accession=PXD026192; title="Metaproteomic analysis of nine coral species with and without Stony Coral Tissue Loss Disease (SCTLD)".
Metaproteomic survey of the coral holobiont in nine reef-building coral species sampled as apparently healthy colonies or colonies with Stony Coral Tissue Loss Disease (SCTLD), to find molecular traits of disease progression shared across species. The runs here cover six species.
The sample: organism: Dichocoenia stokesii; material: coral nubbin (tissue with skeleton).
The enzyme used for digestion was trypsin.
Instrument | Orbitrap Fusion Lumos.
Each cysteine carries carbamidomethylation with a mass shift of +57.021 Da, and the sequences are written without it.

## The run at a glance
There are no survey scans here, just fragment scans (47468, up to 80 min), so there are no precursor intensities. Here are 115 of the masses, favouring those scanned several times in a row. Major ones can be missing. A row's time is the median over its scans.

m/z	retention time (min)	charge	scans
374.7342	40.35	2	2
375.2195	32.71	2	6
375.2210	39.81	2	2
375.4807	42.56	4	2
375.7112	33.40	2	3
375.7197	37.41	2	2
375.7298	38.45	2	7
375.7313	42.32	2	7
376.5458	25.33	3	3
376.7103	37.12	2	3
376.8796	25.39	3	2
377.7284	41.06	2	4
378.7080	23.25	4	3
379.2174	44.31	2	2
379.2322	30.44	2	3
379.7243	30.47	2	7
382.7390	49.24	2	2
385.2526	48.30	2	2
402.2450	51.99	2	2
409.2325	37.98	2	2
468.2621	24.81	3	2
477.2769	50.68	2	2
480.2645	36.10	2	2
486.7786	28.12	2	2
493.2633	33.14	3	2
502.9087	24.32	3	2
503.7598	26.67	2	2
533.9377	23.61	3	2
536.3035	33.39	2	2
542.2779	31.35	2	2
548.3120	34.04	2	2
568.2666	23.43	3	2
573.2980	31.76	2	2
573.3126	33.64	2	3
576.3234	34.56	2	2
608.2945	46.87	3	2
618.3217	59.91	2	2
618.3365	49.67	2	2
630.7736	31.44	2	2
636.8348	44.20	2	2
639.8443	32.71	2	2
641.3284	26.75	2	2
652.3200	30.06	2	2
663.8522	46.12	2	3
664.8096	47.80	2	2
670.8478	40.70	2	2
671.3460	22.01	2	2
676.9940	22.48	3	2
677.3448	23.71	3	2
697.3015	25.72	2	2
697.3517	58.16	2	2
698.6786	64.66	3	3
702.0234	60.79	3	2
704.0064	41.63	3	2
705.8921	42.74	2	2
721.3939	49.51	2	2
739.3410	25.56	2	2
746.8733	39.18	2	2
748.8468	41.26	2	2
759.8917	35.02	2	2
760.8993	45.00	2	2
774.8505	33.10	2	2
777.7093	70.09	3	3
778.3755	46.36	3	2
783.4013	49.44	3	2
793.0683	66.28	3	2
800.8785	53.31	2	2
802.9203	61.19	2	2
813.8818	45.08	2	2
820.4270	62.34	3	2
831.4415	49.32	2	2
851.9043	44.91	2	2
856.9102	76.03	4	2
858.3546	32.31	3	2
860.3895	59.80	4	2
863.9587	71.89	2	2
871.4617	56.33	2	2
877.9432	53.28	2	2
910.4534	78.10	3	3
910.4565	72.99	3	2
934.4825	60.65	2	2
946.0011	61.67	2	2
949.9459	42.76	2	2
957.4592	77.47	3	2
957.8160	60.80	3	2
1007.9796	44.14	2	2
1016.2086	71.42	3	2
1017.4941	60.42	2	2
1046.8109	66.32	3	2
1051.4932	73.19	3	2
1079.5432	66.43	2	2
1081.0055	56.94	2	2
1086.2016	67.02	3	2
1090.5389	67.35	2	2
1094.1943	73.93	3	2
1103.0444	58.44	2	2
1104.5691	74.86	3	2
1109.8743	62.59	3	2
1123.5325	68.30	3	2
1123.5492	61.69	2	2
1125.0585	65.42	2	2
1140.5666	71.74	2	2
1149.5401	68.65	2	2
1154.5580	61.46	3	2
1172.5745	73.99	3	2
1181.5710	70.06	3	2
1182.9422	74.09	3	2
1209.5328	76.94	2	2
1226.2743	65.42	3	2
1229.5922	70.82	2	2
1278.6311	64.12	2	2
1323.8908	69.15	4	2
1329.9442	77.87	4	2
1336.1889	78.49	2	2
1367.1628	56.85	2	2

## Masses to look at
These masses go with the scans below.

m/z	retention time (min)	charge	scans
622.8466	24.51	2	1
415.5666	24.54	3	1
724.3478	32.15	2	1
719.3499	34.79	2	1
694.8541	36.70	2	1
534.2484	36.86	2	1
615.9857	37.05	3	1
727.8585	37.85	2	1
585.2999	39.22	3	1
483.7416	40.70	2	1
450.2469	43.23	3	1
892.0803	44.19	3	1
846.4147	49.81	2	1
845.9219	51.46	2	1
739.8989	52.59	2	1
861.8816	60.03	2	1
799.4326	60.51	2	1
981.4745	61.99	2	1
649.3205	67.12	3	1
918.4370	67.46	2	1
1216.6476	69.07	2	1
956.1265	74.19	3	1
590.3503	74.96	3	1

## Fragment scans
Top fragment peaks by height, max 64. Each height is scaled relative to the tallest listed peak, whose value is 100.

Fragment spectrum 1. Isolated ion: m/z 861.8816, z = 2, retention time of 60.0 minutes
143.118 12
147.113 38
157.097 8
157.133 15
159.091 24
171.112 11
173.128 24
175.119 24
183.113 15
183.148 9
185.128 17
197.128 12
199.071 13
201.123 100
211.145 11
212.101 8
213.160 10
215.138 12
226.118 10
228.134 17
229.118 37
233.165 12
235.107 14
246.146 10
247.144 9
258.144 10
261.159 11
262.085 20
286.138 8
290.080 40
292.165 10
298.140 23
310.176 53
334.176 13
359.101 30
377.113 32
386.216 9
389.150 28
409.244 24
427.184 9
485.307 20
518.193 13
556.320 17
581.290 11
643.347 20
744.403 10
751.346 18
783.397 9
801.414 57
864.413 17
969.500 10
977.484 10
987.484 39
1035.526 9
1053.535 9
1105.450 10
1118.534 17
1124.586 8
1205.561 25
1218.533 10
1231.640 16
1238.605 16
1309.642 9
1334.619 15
Likeliest peptide: DLCESMWGTSFVYK - very high, 99%
Assigned peaks: {"y1": 147.11, "W immonium": 159.09, "a2": 201.12, "b2": 229.12, "internal-SF": 235.11, "internal-FV": 247.14, "internal-CE-CO": 262.09, "internal-CE": 290.08, "y2-H2O": 292.17, "y2": 310.18, "internal-SFV": 334.18, "internal-CES-H2O": 359.10, "internal-CES": 377.11, "b3": 389.15, "y3": 409.24, "b4": 518.19, "y4": 556.32, "y5": 643.35, "y6": 744.40, "y7-H2O": 783.40, "y7": 801.41, "y8": 987.48, "y9": 1118.53, "y10": 1205.56, "y11": 1334.62}

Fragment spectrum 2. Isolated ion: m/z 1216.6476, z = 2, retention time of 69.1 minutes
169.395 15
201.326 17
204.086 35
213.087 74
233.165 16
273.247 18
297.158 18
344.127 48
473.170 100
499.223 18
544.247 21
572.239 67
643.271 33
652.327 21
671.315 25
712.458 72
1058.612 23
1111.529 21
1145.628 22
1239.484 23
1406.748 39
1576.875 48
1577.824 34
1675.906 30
Likeliest peptide: ALPDMEVVGLNFSSATSPELLLK as its M+1 isotope - high, 90%
Assigned peaks: {"internal-PDM": 344.13, "internal-PDME": 473.17, "internal-PDMEV": 572.24, "y6": 712.46, "y10": 1058.61, "y11": 1145.63, "y13": 1406.75, "y15": 1576.88, "y16": 1675.91}

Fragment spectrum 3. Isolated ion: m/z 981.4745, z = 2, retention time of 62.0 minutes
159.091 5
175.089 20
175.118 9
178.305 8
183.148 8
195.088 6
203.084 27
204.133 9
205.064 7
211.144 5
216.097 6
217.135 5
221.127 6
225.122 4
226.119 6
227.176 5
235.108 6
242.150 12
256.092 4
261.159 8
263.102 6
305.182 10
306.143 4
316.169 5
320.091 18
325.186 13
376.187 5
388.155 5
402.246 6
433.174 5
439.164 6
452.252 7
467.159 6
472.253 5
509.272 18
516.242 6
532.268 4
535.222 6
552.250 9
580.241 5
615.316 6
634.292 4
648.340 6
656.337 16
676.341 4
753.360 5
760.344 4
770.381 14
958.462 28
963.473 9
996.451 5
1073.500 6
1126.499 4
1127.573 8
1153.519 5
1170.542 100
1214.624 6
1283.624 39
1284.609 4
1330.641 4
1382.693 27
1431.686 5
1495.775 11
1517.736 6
Likeliest peptide: GM[+15.9949]DFLVIPDTYYENLR - very high, 99%
Assigned peaks: {"y1": 175.12, "internal-IP-CO": 183.15, "b2": 205.06, "internal-IP": 211.14, "internal-DF-CO": 235.11, "b3-CH4SO": 256.09, "internal-FL": 261.16, "internal-DF": 263.10, "b3": 320.09, "internal-DFL": 376.19, "y3": 402.25, "a4": 439.16, "b4": 467.16, "b5-CH4SO": 516.24, "a5": 552.25, "b5": 580.24, "b6-CH4SO": 615.32, "y5-H2O": 676.34, "y7": 958.46, "y9-NH3": 1153.52, "y9": 1170.54, "y10": 1283.62, "y11": 1382.69, "y12": 1495.78}

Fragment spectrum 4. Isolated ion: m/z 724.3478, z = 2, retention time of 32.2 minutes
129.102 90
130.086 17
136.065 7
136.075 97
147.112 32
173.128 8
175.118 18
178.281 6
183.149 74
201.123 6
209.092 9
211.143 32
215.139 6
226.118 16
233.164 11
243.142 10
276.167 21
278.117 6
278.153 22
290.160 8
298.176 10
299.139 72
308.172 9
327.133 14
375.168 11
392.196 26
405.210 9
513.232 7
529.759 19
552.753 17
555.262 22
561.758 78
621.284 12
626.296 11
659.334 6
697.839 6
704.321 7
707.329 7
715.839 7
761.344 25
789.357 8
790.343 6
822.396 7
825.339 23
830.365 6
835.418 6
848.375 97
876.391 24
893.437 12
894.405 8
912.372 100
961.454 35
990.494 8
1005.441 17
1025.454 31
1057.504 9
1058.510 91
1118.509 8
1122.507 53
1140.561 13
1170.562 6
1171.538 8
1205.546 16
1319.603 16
Likeliest peptide: KNSLESYAYNMK - very high, 99%
Assigned peaks: {"y1-H2O": 129.10, "y1-NH3": 130.09, "Y immonium": 136.08, "y1": 147.11, "b2-NH3": 226.12, "b2": 243.14, "y2": 278.15, "y3-NH3": 375.17, "y3": 392.20, "y4": 555.26, "y5": 626.30, "b6": 659.33, "p-NH3++": 715.84, "y6": 789.36, "b7": 822.40, "y7": 876.39, "b8": 893.44, "y8": 1005.44, "y9": 1118.51, "b10": 1170.56, "y10": 1205.55, "y11": 1319.60}

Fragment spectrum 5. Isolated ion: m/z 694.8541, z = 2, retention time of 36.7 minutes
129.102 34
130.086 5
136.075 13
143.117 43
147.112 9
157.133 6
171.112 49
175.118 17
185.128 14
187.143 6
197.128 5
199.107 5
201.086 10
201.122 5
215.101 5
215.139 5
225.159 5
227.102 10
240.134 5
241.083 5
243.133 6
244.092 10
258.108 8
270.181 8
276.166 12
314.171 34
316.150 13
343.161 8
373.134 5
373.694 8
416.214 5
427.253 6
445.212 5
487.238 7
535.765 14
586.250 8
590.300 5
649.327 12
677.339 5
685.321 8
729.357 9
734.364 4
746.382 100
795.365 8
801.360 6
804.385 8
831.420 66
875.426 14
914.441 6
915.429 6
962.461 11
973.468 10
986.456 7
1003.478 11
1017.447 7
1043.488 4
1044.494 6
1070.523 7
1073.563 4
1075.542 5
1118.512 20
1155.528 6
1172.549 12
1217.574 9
Likeliest peptide: IAELMPGSSGAEVK - high, 90%
Assigned peaks: {"y1-H2O": 129.10, "y1-NH3": 130.09, "y1": 147.11, "a2": 157.13, "b2": 185.13, "internal-GAE": 258.11, "b3": 314.17, "y9++": 416.21, "b4": 427.25, "internal-AELM": 445.21, "y7": 677.34, "y8": 734.36, "y9": 831.42, "y10": 962.46, "y11": 1075.54}

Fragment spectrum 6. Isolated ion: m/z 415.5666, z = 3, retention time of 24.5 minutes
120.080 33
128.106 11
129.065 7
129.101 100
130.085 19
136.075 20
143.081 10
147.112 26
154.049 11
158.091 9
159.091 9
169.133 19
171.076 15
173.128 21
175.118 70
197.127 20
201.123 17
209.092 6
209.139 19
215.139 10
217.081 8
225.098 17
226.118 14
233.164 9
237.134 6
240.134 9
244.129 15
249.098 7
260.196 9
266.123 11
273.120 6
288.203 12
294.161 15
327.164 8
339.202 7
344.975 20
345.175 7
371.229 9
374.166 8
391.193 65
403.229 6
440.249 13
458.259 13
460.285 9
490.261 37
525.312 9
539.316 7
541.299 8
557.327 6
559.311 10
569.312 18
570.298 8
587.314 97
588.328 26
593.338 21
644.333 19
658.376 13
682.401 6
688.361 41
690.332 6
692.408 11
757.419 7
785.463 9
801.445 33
Likeliest peptide: VTDKLTPVTDR - very high, 99%
Assigned peaks: {"y1-NH3": 158.09, "internal-PV-CO": 169.13, "a2": 173.13, "y1": 175.12, "internal-PV": 197.13, "b2": 201.12, "internal-LT": 215.14, "internal-TD": 217.08, "internal-DK": 244.13, "y2-NH3": 273.12, "y5++": 294.16, "internal-TDK-H2O": 327.16, "internal-TDK": 345.18, "y3-NH3": 374.17, "y3": 391.19, "internal-TDKL": 458.26, "y4": 490.26, "b5-H2O": 539.32, "b5": 557.33, "y5": 587.31, "b6": 658.38, "y6": 688.36, "y7": 801.45}

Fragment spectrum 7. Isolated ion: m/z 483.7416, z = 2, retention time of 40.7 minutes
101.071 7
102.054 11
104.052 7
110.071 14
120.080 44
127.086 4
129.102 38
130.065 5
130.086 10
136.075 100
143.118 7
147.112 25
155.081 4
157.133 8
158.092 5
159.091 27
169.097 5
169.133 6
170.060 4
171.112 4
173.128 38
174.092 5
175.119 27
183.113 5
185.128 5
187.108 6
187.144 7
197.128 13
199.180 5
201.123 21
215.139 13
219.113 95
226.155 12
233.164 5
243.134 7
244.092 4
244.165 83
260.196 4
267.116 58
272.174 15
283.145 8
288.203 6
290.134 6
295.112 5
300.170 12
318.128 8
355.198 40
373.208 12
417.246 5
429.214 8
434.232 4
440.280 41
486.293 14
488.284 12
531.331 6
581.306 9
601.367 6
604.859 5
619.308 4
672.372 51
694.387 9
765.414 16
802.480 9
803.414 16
Likeliest peptide: YMWIEPK - very high, 99%
Assigned peaks: {"E immonium": 102.05, "M immonium": 104.05, "y1-H2O": 129.10, "y1-NH3": 130.09, "Y immonium": 136.08, "y1": 147.11, "W immonium": 159.09, "internal-IE-CO": 215.14, "y2-H2O": 226.16, "internal-IE": 243.13, "y2": 244.17, "a2": 267.12, "internal-WI-CO": 272.17, "internal-MW-CO": 290.13, "b2": 295.11, "internal-WI": 300.17, "internal-MW": 318.13, "y3-H2O": 355.20, "y3": 373.21, "internal-WIE": 429.21, "y4": 486.29, "y5": 672.37, "y6": 803.41}

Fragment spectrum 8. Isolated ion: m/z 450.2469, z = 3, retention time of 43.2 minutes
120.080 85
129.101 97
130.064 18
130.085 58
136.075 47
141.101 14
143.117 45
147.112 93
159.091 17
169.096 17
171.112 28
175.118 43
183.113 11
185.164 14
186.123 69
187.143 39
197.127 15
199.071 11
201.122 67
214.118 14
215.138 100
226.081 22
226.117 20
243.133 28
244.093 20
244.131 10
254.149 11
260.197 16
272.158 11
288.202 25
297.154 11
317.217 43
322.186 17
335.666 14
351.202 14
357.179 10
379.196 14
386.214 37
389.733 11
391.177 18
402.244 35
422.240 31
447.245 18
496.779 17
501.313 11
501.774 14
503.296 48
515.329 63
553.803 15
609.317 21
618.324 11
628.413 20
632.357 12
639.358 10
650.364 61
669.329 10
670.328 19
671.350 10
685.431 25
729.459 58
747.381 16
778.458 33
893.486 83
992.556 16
Likeliest peptide: LENVDKFWGIK - very high, 99%
Assigned peaks: {"F immonium": 120.08, "y1-H2O": 129.10, "y1-NH3": 130.09, "internal-GI-CO": 143.12, "y1": 147.11, "W immonium": 159.09, "internal-GI": 171.11, "internal-NV-CO": 186.12, "internal-NV": 214.12, "a2": 215.14, "internal-EN-H2O": 226.08, "b2": 243.13, "internal-EN": 244.09, "internal-DK": 244.13, "y2": 260.20, "y3": 317.22, "b3": 357.18, "y6++": 389.73, "internal-FWG": 391.18, "y7++": 447.25, "y8++": 496.78, "y4": 503.30, "y9++": 553.80, "y10-H2O++": 609.32, "y10++": 618.32, "y5": 650.36, "y6": 778.46, "y7": 893.49, "y8": 992.56}

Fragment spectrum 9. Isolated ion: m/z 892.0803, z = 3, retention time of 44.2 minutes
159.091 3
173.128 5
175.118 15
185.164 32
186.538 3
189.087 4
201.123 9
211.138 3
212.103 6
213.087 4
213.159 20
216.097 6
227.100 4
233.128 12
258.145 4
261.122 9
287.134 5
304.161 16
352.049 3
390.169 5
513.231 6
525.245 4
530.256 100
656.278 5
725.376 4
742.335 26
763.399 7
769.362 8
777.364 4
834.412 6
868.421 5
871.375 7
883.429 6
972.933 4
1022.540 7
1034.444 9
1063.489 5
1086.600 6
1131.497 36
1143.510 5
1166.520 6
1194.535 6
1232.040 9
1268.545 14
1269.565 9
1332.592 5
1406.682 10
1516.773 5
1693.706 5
Likeliest peptide: VIMSQATHLYFDHPYEPDPEER - very high, 99%
Assigned peaks: {"y1": 175.12, "a2": 185.16, "internal-PD": 213.09, "b2": 213.16, "internal-SQ": 216.10, "internal-EP": 227.10, "internal-PY-CO": 233.13, "internal-PY": 261.12, "y2-NH3": 287.13, "y2": 304.16, "y4-NH3": 513.23, "y4": 530.26, "y6": 742.34, "b8": 868.42, "y7": 871.38, "y8": 1034.44, "y9": 1131.50, "y10": 1268.55, "b12": 1406.68, "y13": 1693.71}

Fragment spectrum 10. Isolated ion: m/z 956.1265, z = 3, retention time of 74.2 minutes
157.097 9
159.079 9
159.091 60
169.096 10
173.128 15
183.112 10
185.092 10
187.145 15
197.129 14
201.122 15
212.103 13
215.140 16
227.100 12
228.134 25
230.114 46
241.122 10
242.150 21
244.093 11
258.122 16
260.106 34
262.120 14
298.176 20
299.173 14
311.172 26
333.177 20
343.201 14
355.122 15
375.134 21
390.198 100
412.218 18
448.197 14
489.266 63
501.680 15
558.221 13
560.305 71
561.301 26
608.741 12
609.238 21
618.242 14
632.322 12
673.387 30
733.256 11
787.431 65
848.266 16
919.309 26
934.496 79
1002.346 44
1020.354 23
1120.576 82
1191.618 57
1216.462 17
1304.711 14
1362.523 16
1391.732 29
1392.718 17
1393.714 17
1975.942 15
Likeliest peptide: MQDQDDDATLTQLSLAWFNLAVGGEK - very high, 99%
Assigned peaks: {"internal-VG": 157.10, "W immonium": 159.09, "internal-LS-CO": 173.13, "internal-LS-H2O": 183.11, "internal-TL-CO": 187.15, "internal-TL-H2O": 197.13, "internal-LS": 201.12, "internal-TQ-H2O": 212.10, "internal-TL": 215.14, "internal-NL": 228.13, "internal-TQ": 230.11, "internal-QL": 242.15, "internal-QD": 244.09, "internal-AW": 258.12, "b2": 260.11, "internal-FN": 262.12, "internal-NLA": 299.17, "y3": 333.18, "b3": 375.13, "y4": 390.20, "internal-WFN": 448.20, "y5": 489.27, "y6": 560.31, "y7": 673.39, "y8": 787.43, "b7": 848.27, "b8": 919.31, "y9": 934.50, "b9-H2O": 1002.35, "b9": 1020.35, "y10": 1120.58, "y11": 1191.62, "y12": 1304.71, "y13": 1391.73}

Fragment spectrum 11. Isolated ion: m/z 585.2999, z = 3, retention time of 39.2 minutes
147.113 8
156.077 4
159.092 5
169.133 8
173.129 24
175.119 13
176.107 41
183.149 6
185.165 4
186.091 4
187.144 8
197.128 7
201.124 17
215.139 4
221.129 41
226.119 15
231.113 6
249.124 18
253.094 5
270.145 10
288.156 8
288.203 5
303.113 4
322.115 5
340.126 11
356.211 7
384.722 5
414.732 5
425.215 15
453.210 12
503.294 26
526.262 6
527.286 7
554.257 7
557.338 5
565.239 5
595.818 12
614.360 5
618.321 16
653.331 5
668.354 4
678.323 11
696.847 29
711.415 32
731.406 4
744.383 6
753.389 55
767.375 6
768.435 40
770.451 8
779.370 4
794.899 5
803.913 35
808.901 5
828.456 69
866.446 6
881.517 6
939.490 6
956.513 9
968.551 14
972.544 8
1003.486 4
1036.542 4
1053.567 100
Likeliest peptide: FTISDHPQPIDSQLR - very high, 99%
Assigned peaks: {"internal-IS-CO": 173.13, "y1": 175.12, "internal-TI-CO": 187.14, "internal-TI-H2O": 197.13, "internal-IS": 201.12, "internal-TI": 215.14, "a2": 221.13, "internal-PQ": 226.12, "b2-H2O": 231.11, "b2": 249.12, "internal-DH": 253.09, "y2": 288.20, "internal-SDH-H2O": 322.12, "internal-SDH": 340.13, "y7++": 414.73, "internal-ISDH": 453.21, "y4": 503.29, "y9++": 527.29, "y10++": 595.82, "y5": 618.32, "y11++": 653.33, "y12++": 696.85, "y6": 731.41, "y13-H2O++": 744.38, "y13++": 753.39, "y14++": 803.91, "y7": 828.46, "y8-NH3": 939.49, "y8": 956.51, "y9-NH3": 1036.54, "y9": 1053.57}

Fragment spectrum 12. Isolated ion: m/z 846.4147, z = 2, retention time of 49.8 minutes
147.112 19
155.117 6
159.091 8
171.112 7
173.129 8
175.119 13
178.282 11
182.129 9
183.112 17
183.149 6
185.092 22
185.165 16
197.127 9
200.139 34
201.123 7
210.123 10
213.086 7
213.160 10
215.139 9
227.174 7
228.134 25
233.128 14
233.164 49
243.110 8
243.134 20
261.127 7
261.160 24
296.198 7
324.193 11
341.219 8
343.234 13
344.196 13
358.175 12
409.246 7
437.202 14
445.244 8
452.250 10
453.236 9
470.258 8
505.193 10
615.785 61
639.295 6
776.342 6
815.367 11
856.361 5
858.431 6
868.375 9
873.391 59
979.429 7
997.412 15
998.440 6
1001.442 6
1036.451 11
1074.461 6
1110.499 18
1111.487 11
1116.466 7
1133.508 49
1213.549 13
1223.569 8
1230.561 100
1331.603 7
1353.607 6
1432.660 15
Likeliest peptide: FIPTPPYPSYMYGR as its M+3 isotope - very high, 99%
Assigned peaks: {"y1": 175.12, "internal-PS": 185.09, "a2": 233.16, "b2": 261.16, "internal-PPY": 358.18, "internal-IPTP": 409.25, "y7++": 437.20, "y10++": 615.79, "y6": 776.34, "y7-NH3": 856.36, "y7": 873.39, "y8": 1036.45, "y9": 1133.51, "y10": 1230.56, "y11": 1331.60}

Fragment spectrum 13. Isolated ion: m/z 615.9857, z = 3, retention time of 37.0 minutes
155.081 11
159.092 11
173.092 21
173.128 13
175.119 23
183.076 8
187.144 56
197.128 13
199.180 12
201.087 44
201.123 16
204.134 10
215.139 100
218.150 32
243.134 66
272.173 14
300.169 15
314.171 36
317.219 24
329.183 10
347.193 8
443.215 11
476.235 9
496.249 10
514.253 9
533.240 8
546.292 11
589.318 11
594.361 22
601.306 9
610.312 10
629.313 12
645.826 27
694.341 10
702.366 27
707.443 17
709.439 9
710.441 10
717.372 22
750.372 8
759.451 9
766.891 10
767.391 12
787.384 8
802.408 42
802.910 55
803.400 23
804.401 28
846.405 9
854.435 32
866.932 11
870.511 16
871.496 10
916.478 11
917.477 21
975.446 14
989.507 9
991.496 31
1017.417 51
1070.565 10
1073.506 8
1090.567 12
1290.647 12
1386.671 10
Likeliest peptide: none found

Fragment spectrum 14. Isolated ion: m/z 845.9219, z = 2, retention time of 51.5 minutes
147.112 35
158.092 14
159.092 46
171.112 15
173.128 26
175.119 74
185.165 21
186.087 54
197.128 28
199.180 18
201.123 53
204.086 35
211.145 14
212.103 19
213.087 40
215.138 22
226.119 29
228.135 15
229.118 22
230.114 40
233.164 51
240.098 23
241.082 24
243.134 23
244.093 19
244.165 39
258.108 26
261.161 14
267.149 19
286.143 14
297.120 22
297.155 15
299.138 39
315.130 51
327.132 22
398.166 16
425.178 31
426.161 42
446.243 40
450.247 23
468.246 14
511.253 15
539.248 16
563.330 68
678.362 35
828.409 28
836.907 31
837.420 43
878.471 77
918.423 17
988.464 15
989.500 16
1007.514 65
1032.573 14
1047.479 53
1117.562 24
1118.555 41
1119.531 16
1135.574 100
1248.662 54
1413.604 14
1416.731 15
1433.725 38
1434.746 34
Likeliest peptide: QEGQIQESLDLFQR - very high, 99%
Assigned peaks: {"y1-NH3": 158.09, "internal-SL-CO": 173.13, "y1": 175.12, "internal-GQ": 186.09, "internal-SL": 201.12, "internal-LD": 229.12, "a2": 230.11, "internal-LF-CO": 233.16, "b2-H2O": 240.10, "b2-NH3": 241.08, "b2": 258.11, "internal-LF": 261.16, "b3-H2O": 297.12, "b3": 315.13, "b4-H2O": 425.18, "b4-NH3": 426.16, "y3": 450.25, "b5-NH3": 539.25, "y4": 563.33, "y5": 678.36, "p-NH3++": 837.42, "y7": 878.47, "y8-H2O": 989.50, "y8": 1007.51, "y9-H2O": 1117.56, "y9-NH3": 1118.56, "y9": 1135.57, "y10": 1248.66, "y12": 1433.73}

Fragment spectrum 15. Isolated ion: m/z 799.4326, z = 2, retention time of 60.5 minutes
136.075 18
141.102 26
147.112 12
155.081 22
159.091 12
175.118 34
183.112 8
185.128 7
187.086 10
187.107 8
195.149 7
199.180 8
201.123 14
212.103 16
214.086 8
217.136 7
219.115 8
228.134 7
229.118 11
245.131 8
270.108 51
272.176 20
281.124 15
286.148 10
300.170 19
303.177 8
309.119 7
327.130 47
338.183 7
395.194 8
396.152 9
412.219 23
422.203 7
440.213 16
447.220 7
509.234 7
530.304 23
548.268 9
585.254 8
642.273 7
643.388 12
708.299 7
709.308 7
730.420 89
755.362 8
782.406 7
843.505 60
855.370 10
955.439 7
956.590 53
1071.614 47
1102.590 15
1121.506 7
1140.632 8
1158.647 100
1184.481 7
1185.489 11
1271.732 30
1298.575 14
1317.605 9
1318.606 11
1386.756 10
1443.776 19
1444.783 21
Likeliest peptide: no reliable match

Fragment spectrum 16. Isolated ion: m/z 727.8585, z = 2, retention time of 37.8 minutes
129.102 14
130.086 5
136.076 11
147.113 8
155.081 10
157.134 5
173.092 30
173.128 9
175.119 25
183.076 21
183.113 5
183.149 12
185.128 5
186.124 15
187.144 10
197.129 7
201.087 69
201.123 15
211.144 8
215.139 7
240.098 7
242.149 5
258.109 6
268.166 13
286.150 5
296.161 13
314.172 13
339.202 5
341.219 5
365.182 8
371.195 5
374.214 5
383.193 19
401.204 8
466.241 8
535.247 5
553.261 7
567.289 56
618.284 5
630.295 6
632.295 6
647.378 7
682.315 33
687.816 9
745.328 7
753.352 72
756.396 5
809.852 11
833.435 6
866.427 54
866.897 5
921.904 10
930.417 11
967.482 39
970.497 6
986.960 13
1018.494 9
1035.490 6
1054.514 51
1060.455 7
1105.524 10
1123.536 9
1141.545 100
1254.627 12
Likeliest peptide: EAISSTLADTYQR - very high, 99%
Assigned peaks: {"Y immonium": 136.08, "internal-AI-CO": 157.13, "a2": 173.09, "internal-IS-CO": 173.13, "y1": 175.12, "b2-H2O": 183.08, "internal-IS-H2O": 183.11, "internal-AI": 185.13, "internal-TL-CO": 187.14, "internal-TL-H2O": 197.13, "b2": 201.09, "internal-IS": 201.12, "internal-TL": 215.14, "y2-NH3": 286.15, "b3-H2O": 296.16, "b3": 314.17, "b4-H2O": 383.19, "b4": 401.20, "y3": 466.24, "y4": 567.29, "y5": 682.32, "y6": 753.35, "y7": 866.43, "y8": 967.48, "y9": 1054.51, "y10-H2O": 1123.54, "y10": 1141.55, "y11": 1254.63}

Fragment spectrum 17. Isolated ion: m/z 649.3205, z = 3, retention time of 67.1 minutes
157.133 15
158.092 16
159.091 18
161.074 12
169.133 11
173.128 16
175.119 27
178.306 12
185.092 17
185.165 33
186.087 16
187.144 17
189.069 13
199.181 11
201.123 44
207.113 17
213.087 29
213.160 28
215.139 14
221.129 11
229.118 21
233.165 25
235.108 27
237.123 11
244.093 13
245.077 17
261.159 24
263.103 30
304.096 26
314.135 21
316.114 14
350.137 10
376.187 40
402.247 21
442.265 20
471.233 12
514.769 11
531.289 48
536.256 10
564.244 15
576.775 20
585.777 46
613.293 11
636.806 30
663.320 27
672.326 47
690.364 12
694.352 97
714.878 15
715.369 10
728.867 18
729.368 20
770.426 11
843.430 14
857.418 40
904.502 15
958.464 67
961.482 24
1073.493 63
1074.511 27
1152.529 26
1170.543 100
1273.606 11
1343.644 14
Compared with scan 3, the neutral mass is about 15.99 Da lighter. The peaks in common include that scan's y1, y3, y7 and y9. Shifted by that mass: scan 3's b2 to 189.07, b3 to 304.10, b5 to 564.24.
Likeliest peptide: GMDFLVIPDTYYENLR - very high, 99%
Assigned peaks: {"y1-NH3": 158.09, "a2": 161.07, "y1": 175.12, "internal-PD-CO": 185.09, "internal-LV-CO": 185.17, "b2": 189.07, "internal-PD": 213.09, "internal-LV": 213.16, "internal-FL-CO": 233.17, "internal-DF-CO": 235.11, "internal-EN": 244.09, "internal-FL": 261.16, "internal-DF": 263.10, "b3": 304.10, "internal-PDT": 314.14, "internal-DFL": 376.19, "y3": 402.25, "y4": 531.29, "a5": 536.26, "b5": 564.24, "y9-H2O++": 576.78, "y9++": 585.78, "b6": 663.32, "y5": 694.35, "y6": 857.42, "y7": 958.46, "y8": 1073.49, "y9-H2O": 1152.53, "y9": 1170.54}

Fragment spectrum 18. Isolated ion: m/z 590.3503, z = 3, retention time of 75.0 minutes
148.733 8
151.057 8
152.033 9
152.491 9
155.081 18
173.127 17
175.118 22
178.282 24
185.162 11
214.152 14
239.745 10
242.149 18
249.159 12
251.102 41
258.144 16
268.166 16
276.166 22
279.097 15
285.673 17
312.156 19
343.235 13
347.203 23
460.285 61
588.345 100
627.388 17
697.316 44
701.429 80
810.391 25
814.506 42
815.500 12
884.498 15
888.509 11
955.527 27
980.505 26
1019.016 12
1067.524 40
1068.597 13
Likeliest peptide: GPLVFLEQALIQLATR - very high, 99%
Assigned peaks: {"b2": 155.08, "y1": 175.12, "internal-IQ": 242.15, "b3": 268.17, "y2": 276.17, "y5-H2O++": 285.67, "y3": 347.20, "y4": 460.29, "y5": 588.35, "b6": 627.39, "y6": 701.43, "y7": 814.51, "b8": 884.50, "b9": 955.53, "b10": 1068.60}

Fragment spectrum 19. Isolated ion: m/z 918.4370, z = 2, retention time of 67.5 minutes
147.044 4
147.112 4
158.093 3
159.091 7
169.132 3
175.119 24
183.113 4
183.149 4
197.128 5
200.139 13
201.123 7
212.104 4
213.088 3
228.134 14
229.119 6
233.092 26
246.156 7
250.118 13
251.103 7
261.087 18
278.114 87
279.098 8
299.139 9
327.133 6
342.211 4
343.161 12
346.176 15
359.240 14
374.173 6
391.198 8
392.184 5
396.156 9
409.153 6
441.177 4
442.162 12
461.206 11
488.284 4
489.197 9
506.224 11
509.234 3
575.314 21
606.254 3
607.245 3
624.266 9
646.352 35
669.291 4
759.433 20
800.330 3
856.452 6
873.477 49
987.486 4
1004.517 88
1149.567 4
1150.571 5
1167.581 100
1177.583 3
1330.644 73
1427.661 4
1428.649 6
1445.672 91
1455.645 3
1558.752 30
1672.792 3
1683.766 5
Likeliest peptide: YNIDYYMNLASELAR - very high, 99%
Assigned peaks: {"y1-NH3": 158.09, "y1": 175.12, "internal-NI-CO": 200.14, "internal-ID-CO": 201.12, "internal-NI": 228.13, "internal-ID": 229.12, "y2": 246.16, "a2": 250.12, "internal-DY-CO": 251.10, "b2-NH3": 261.09, "b2": 278.11, "internal-DY": 279.10, "internal-YY-CO": 299.14, "internal-YY": 327.13, "y3-NH3": 342.21, "internal-NID": 343.16, "y3": 359.24, "b3-NH3": 374.17, "b3": 391.20, "internal-IDY": 392.18, "internal-YMN": 409.15, "internal-DYY": 442.16, "y4": 488.28, "b4-NH3": 489.20, "b4": 506.22, "y5": 575.31, "y6": 646.35, "b5": 669.29, "y7": 759.43, "y8-NH3": 856.45, "y8": 873.48, "y9-NH3": 987.49, "y9": 1004.52, "y10-H2O": 1149.57, "y10-H2O isotope": 1150.57, "y10": 1167.58, "y11": 1330.64, "y12-H2O": 1427.66, "y12-NH3": 1428.65, "y12": 1445.67, "y13": 1558.75, "y14": 1672.79}

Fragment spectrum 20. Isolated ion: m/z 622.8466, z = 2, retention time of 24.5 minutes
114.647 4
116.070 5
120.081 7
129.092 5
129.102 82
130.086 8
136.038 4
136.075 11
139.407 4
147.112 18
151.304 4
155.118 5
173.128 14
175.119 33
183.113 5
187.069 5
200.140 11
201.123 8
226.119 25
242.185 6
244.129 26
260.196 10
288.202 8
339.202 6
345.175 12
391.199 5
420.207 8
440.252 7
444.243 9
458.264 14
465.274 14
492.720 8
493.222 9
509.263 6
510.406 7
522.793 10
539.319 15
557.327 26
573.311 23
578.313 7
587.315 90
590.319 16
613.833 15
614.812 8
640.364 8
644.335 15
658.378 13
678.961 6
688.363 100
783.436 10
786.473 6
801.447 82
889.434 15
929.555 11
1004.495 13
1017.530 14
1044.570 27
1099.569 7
The same neutral mass as scan 6, in a different charge state and at about the same time. Shared peaks include that scan's b2, b5, b6, y1, y3, y5, y6 and y7.
Likeliest peptide: VTDKLTPVTDR - very high, 99%
Assigned peaks: {"a2": 173.13, "y1": 175.12, "b2-H2O": 183.11, "b2": 201.12, "internal-KL": 242.19, "internal-DK": 244.13, "internal-TDK": 345.18, "y3": 391.20, "b4": 444.24, "internal-TDKL": 458.26, "y8++": 465.27, "y9++": 522.79, "b5-H2O": 539.32, "b5": 557.33, "y10++": 573.31, "y5": 587.32, "p-H2O++": 613.83, "b6-H2O": 640.36, "b6": 658.38, "y6": 688.36, "y7-H2O": 783.44, "y7": 801.45, "y9": 1044.57}

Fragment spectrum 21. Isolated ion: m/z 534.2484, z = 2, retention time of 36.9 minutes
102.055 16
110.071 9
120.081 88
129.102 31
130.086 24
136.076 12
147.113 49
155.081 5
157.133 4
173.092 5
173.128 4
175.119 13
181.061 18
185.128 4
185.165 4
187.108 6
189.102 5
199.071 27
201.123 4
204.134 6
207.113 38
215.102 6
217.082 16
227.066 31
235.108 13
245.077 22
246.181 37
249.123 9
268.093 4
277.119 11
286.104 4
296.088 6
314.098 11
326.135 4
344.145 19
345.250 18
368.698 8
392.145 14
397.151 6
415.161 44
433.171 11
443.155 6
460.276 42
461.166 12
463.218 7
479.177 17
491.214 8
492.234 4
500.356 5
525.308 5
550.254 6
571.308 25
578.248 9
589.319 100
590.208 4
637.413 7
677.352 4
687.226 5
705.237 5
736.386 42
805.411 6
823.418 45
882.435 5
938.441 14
Likeliest peptide: EDFSVEDVK - very high, 99%
Assigned peaks: {"a1": 102.06, "F immonium": 120.08, "y1-H2O": 129.10, "y1-NH3": 130.09, "y1": 147.11, "internal-SV": 187.11, "internal-FS-CO": 207.11, "internal-DV": 215.10, "a2": 217.08, "b2-H2O": 227.07, "internal-FS": 235.11, "b2": 245.08, "y2": 246.18, "internal-VED-H2O": 326.14, "internal-VED": 344.15, "b3": 392.15, "b4-H2O": 461.17, "internal-FSVE": 463.22, "b4": 479.18, "a5": 550.25, "y5-H2O": 571.31, "b5": 578.25, "y5": 589.32, "y7-H2O": 805.41, "y7": 823.42, "y8": 938.44}

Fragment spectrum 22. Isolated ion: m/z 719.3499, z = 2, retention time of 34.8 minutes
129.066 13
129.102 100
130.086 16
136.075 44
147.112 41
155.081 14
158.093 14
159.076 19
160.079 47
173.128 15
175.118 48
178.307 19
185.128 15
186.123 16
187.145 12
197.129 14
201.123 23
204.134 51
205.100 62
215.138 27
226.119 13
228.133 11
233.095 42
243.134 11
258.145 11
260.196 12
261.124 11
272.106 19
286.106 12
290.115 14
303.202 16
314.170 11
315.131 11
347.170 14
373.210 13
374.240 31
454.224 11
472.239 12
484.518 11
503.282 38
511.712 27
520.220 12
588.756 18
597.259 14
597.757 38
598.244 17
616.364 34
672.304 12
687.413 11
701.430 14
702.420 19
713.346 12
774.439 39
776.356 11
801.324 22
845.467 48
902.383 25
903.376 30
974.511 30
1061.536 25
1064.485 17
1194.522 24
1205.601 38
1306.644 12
Likeliest peptide: MTGSSEASAIEAVGK - very high, 99%
Assigned peaks: {"y1-H2O": 129.10, "y1-NH3": 130.09, "y1": 147.11, "y2-H2O": 186.12, "y2": 204.13, "a2": 205.10, "internal-AVG": 228.13, "b2": 233.10, "b3-H2O": 272.11, "b3": 290.12, "y3": 303.20, "internal-AIE": 314.17, "y4": 374.24, "y5": 503.28, "y6": 616.36, "y8": 774.44, "y9": 845.47, "y10": 974.51, "y11": 1061.54, "y13": 1205.60, "y14": 1306.64}

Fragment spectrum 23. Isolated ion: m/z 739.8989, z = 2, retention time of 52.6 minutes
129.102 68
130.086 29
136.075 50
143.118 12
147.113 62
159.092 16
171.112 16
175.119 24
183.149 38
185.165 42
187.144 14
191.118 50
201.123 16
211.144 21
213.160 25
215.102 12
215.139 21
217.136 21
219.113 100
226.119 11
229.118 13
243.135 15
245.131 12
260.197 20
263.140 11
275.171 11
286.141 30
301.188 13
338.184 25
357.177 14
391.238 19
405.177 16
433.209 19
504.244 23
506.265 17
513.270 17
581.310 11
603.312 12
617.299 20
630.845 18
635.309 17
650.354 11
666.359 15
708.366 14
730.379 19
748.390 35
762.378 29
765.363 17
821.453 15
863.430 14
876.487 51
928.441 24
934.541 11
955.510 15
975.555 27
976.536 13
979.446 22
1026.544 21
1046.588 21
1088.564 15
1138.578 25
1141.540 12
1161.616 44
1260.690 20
Likeliest peptide: FAVDAVKLEDMIK - very high, 99%
Assigned peaks: {"y1-H2O": 129.10, "y1-NH3": 130.09, "internal-AV-CO": 143.12, "y1": 147.11, "internal-AV": 171.11, "a2": 191.12, "internal-VD": 215.10, "internal-LE-CO": 215.14, "internal-MI-CO": 217.14, "b2": 219.11, "internal-LE": 243.14, "internal-MI": 245.13, "y2": 260.20, "internal-AVD": 286.14, "internal-AVDA": 357.18, "y3": 391.24, "b4": 433.21, "b5": 504.24, "y4": 506.27, "y10++": 581.31, "b6": 603.31, "y5-H2O": 617.30, "y11++": 630.85, "y5": 635.31, "y12++": 666.36, "y6-H2O": 730.38, "y6": 748.39, "y7": 876.49, "y8": 975.56, "y9": 1046.59, "b10": 1088.56, "y10": 1161.62, "y11": 1260.69}

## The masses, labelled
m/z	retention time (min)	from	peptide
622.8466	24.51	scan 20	VTDKLTPVTDR
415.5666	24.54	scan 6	VTDKLTPVTDR
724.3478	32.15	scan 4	KNSLESYAYNMK
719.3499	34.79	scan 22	MTGSSEASAIEAVGK
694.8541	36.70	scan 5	IAELMPGSSGAEVK
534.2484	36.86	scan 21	EDFSVEDVK
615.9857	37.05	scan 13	unassigned
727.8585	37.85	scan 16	EAISSTLADTYQR
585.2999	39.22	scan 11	FTISDHPQPIDSQLR
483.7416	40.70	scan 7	YMWIEPK
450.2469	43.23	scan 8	LENVDKFWGIK
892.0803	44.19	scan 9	VIMSQATHLYFDHPYEPDPEER
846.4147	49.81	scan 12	FIPTPPYPSYMYGR as its M+3 isotope
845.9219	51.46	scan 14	QEGQIQESLDLFQR
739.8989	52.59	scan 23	FAVDAVKLEDMIK
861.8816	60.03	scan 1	DLCESMWGTSFVYK
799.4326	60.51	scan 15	unassigned
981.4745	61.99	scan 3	GM[+15.9949]DFLVIPDTYYENLR
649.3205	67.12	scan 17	GMDFLVIPDTYYENLR
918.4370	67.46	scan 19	YNIDYYMNLASELAR
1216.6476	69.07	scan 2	ALPDMEVVGLNFSSATSPELLLK as its M+1 isotope
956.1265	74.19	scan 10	MQDQDDDATLTQLSLAWFNLAVGGEK
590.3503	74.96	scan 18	GPLVFLEQALIQLATR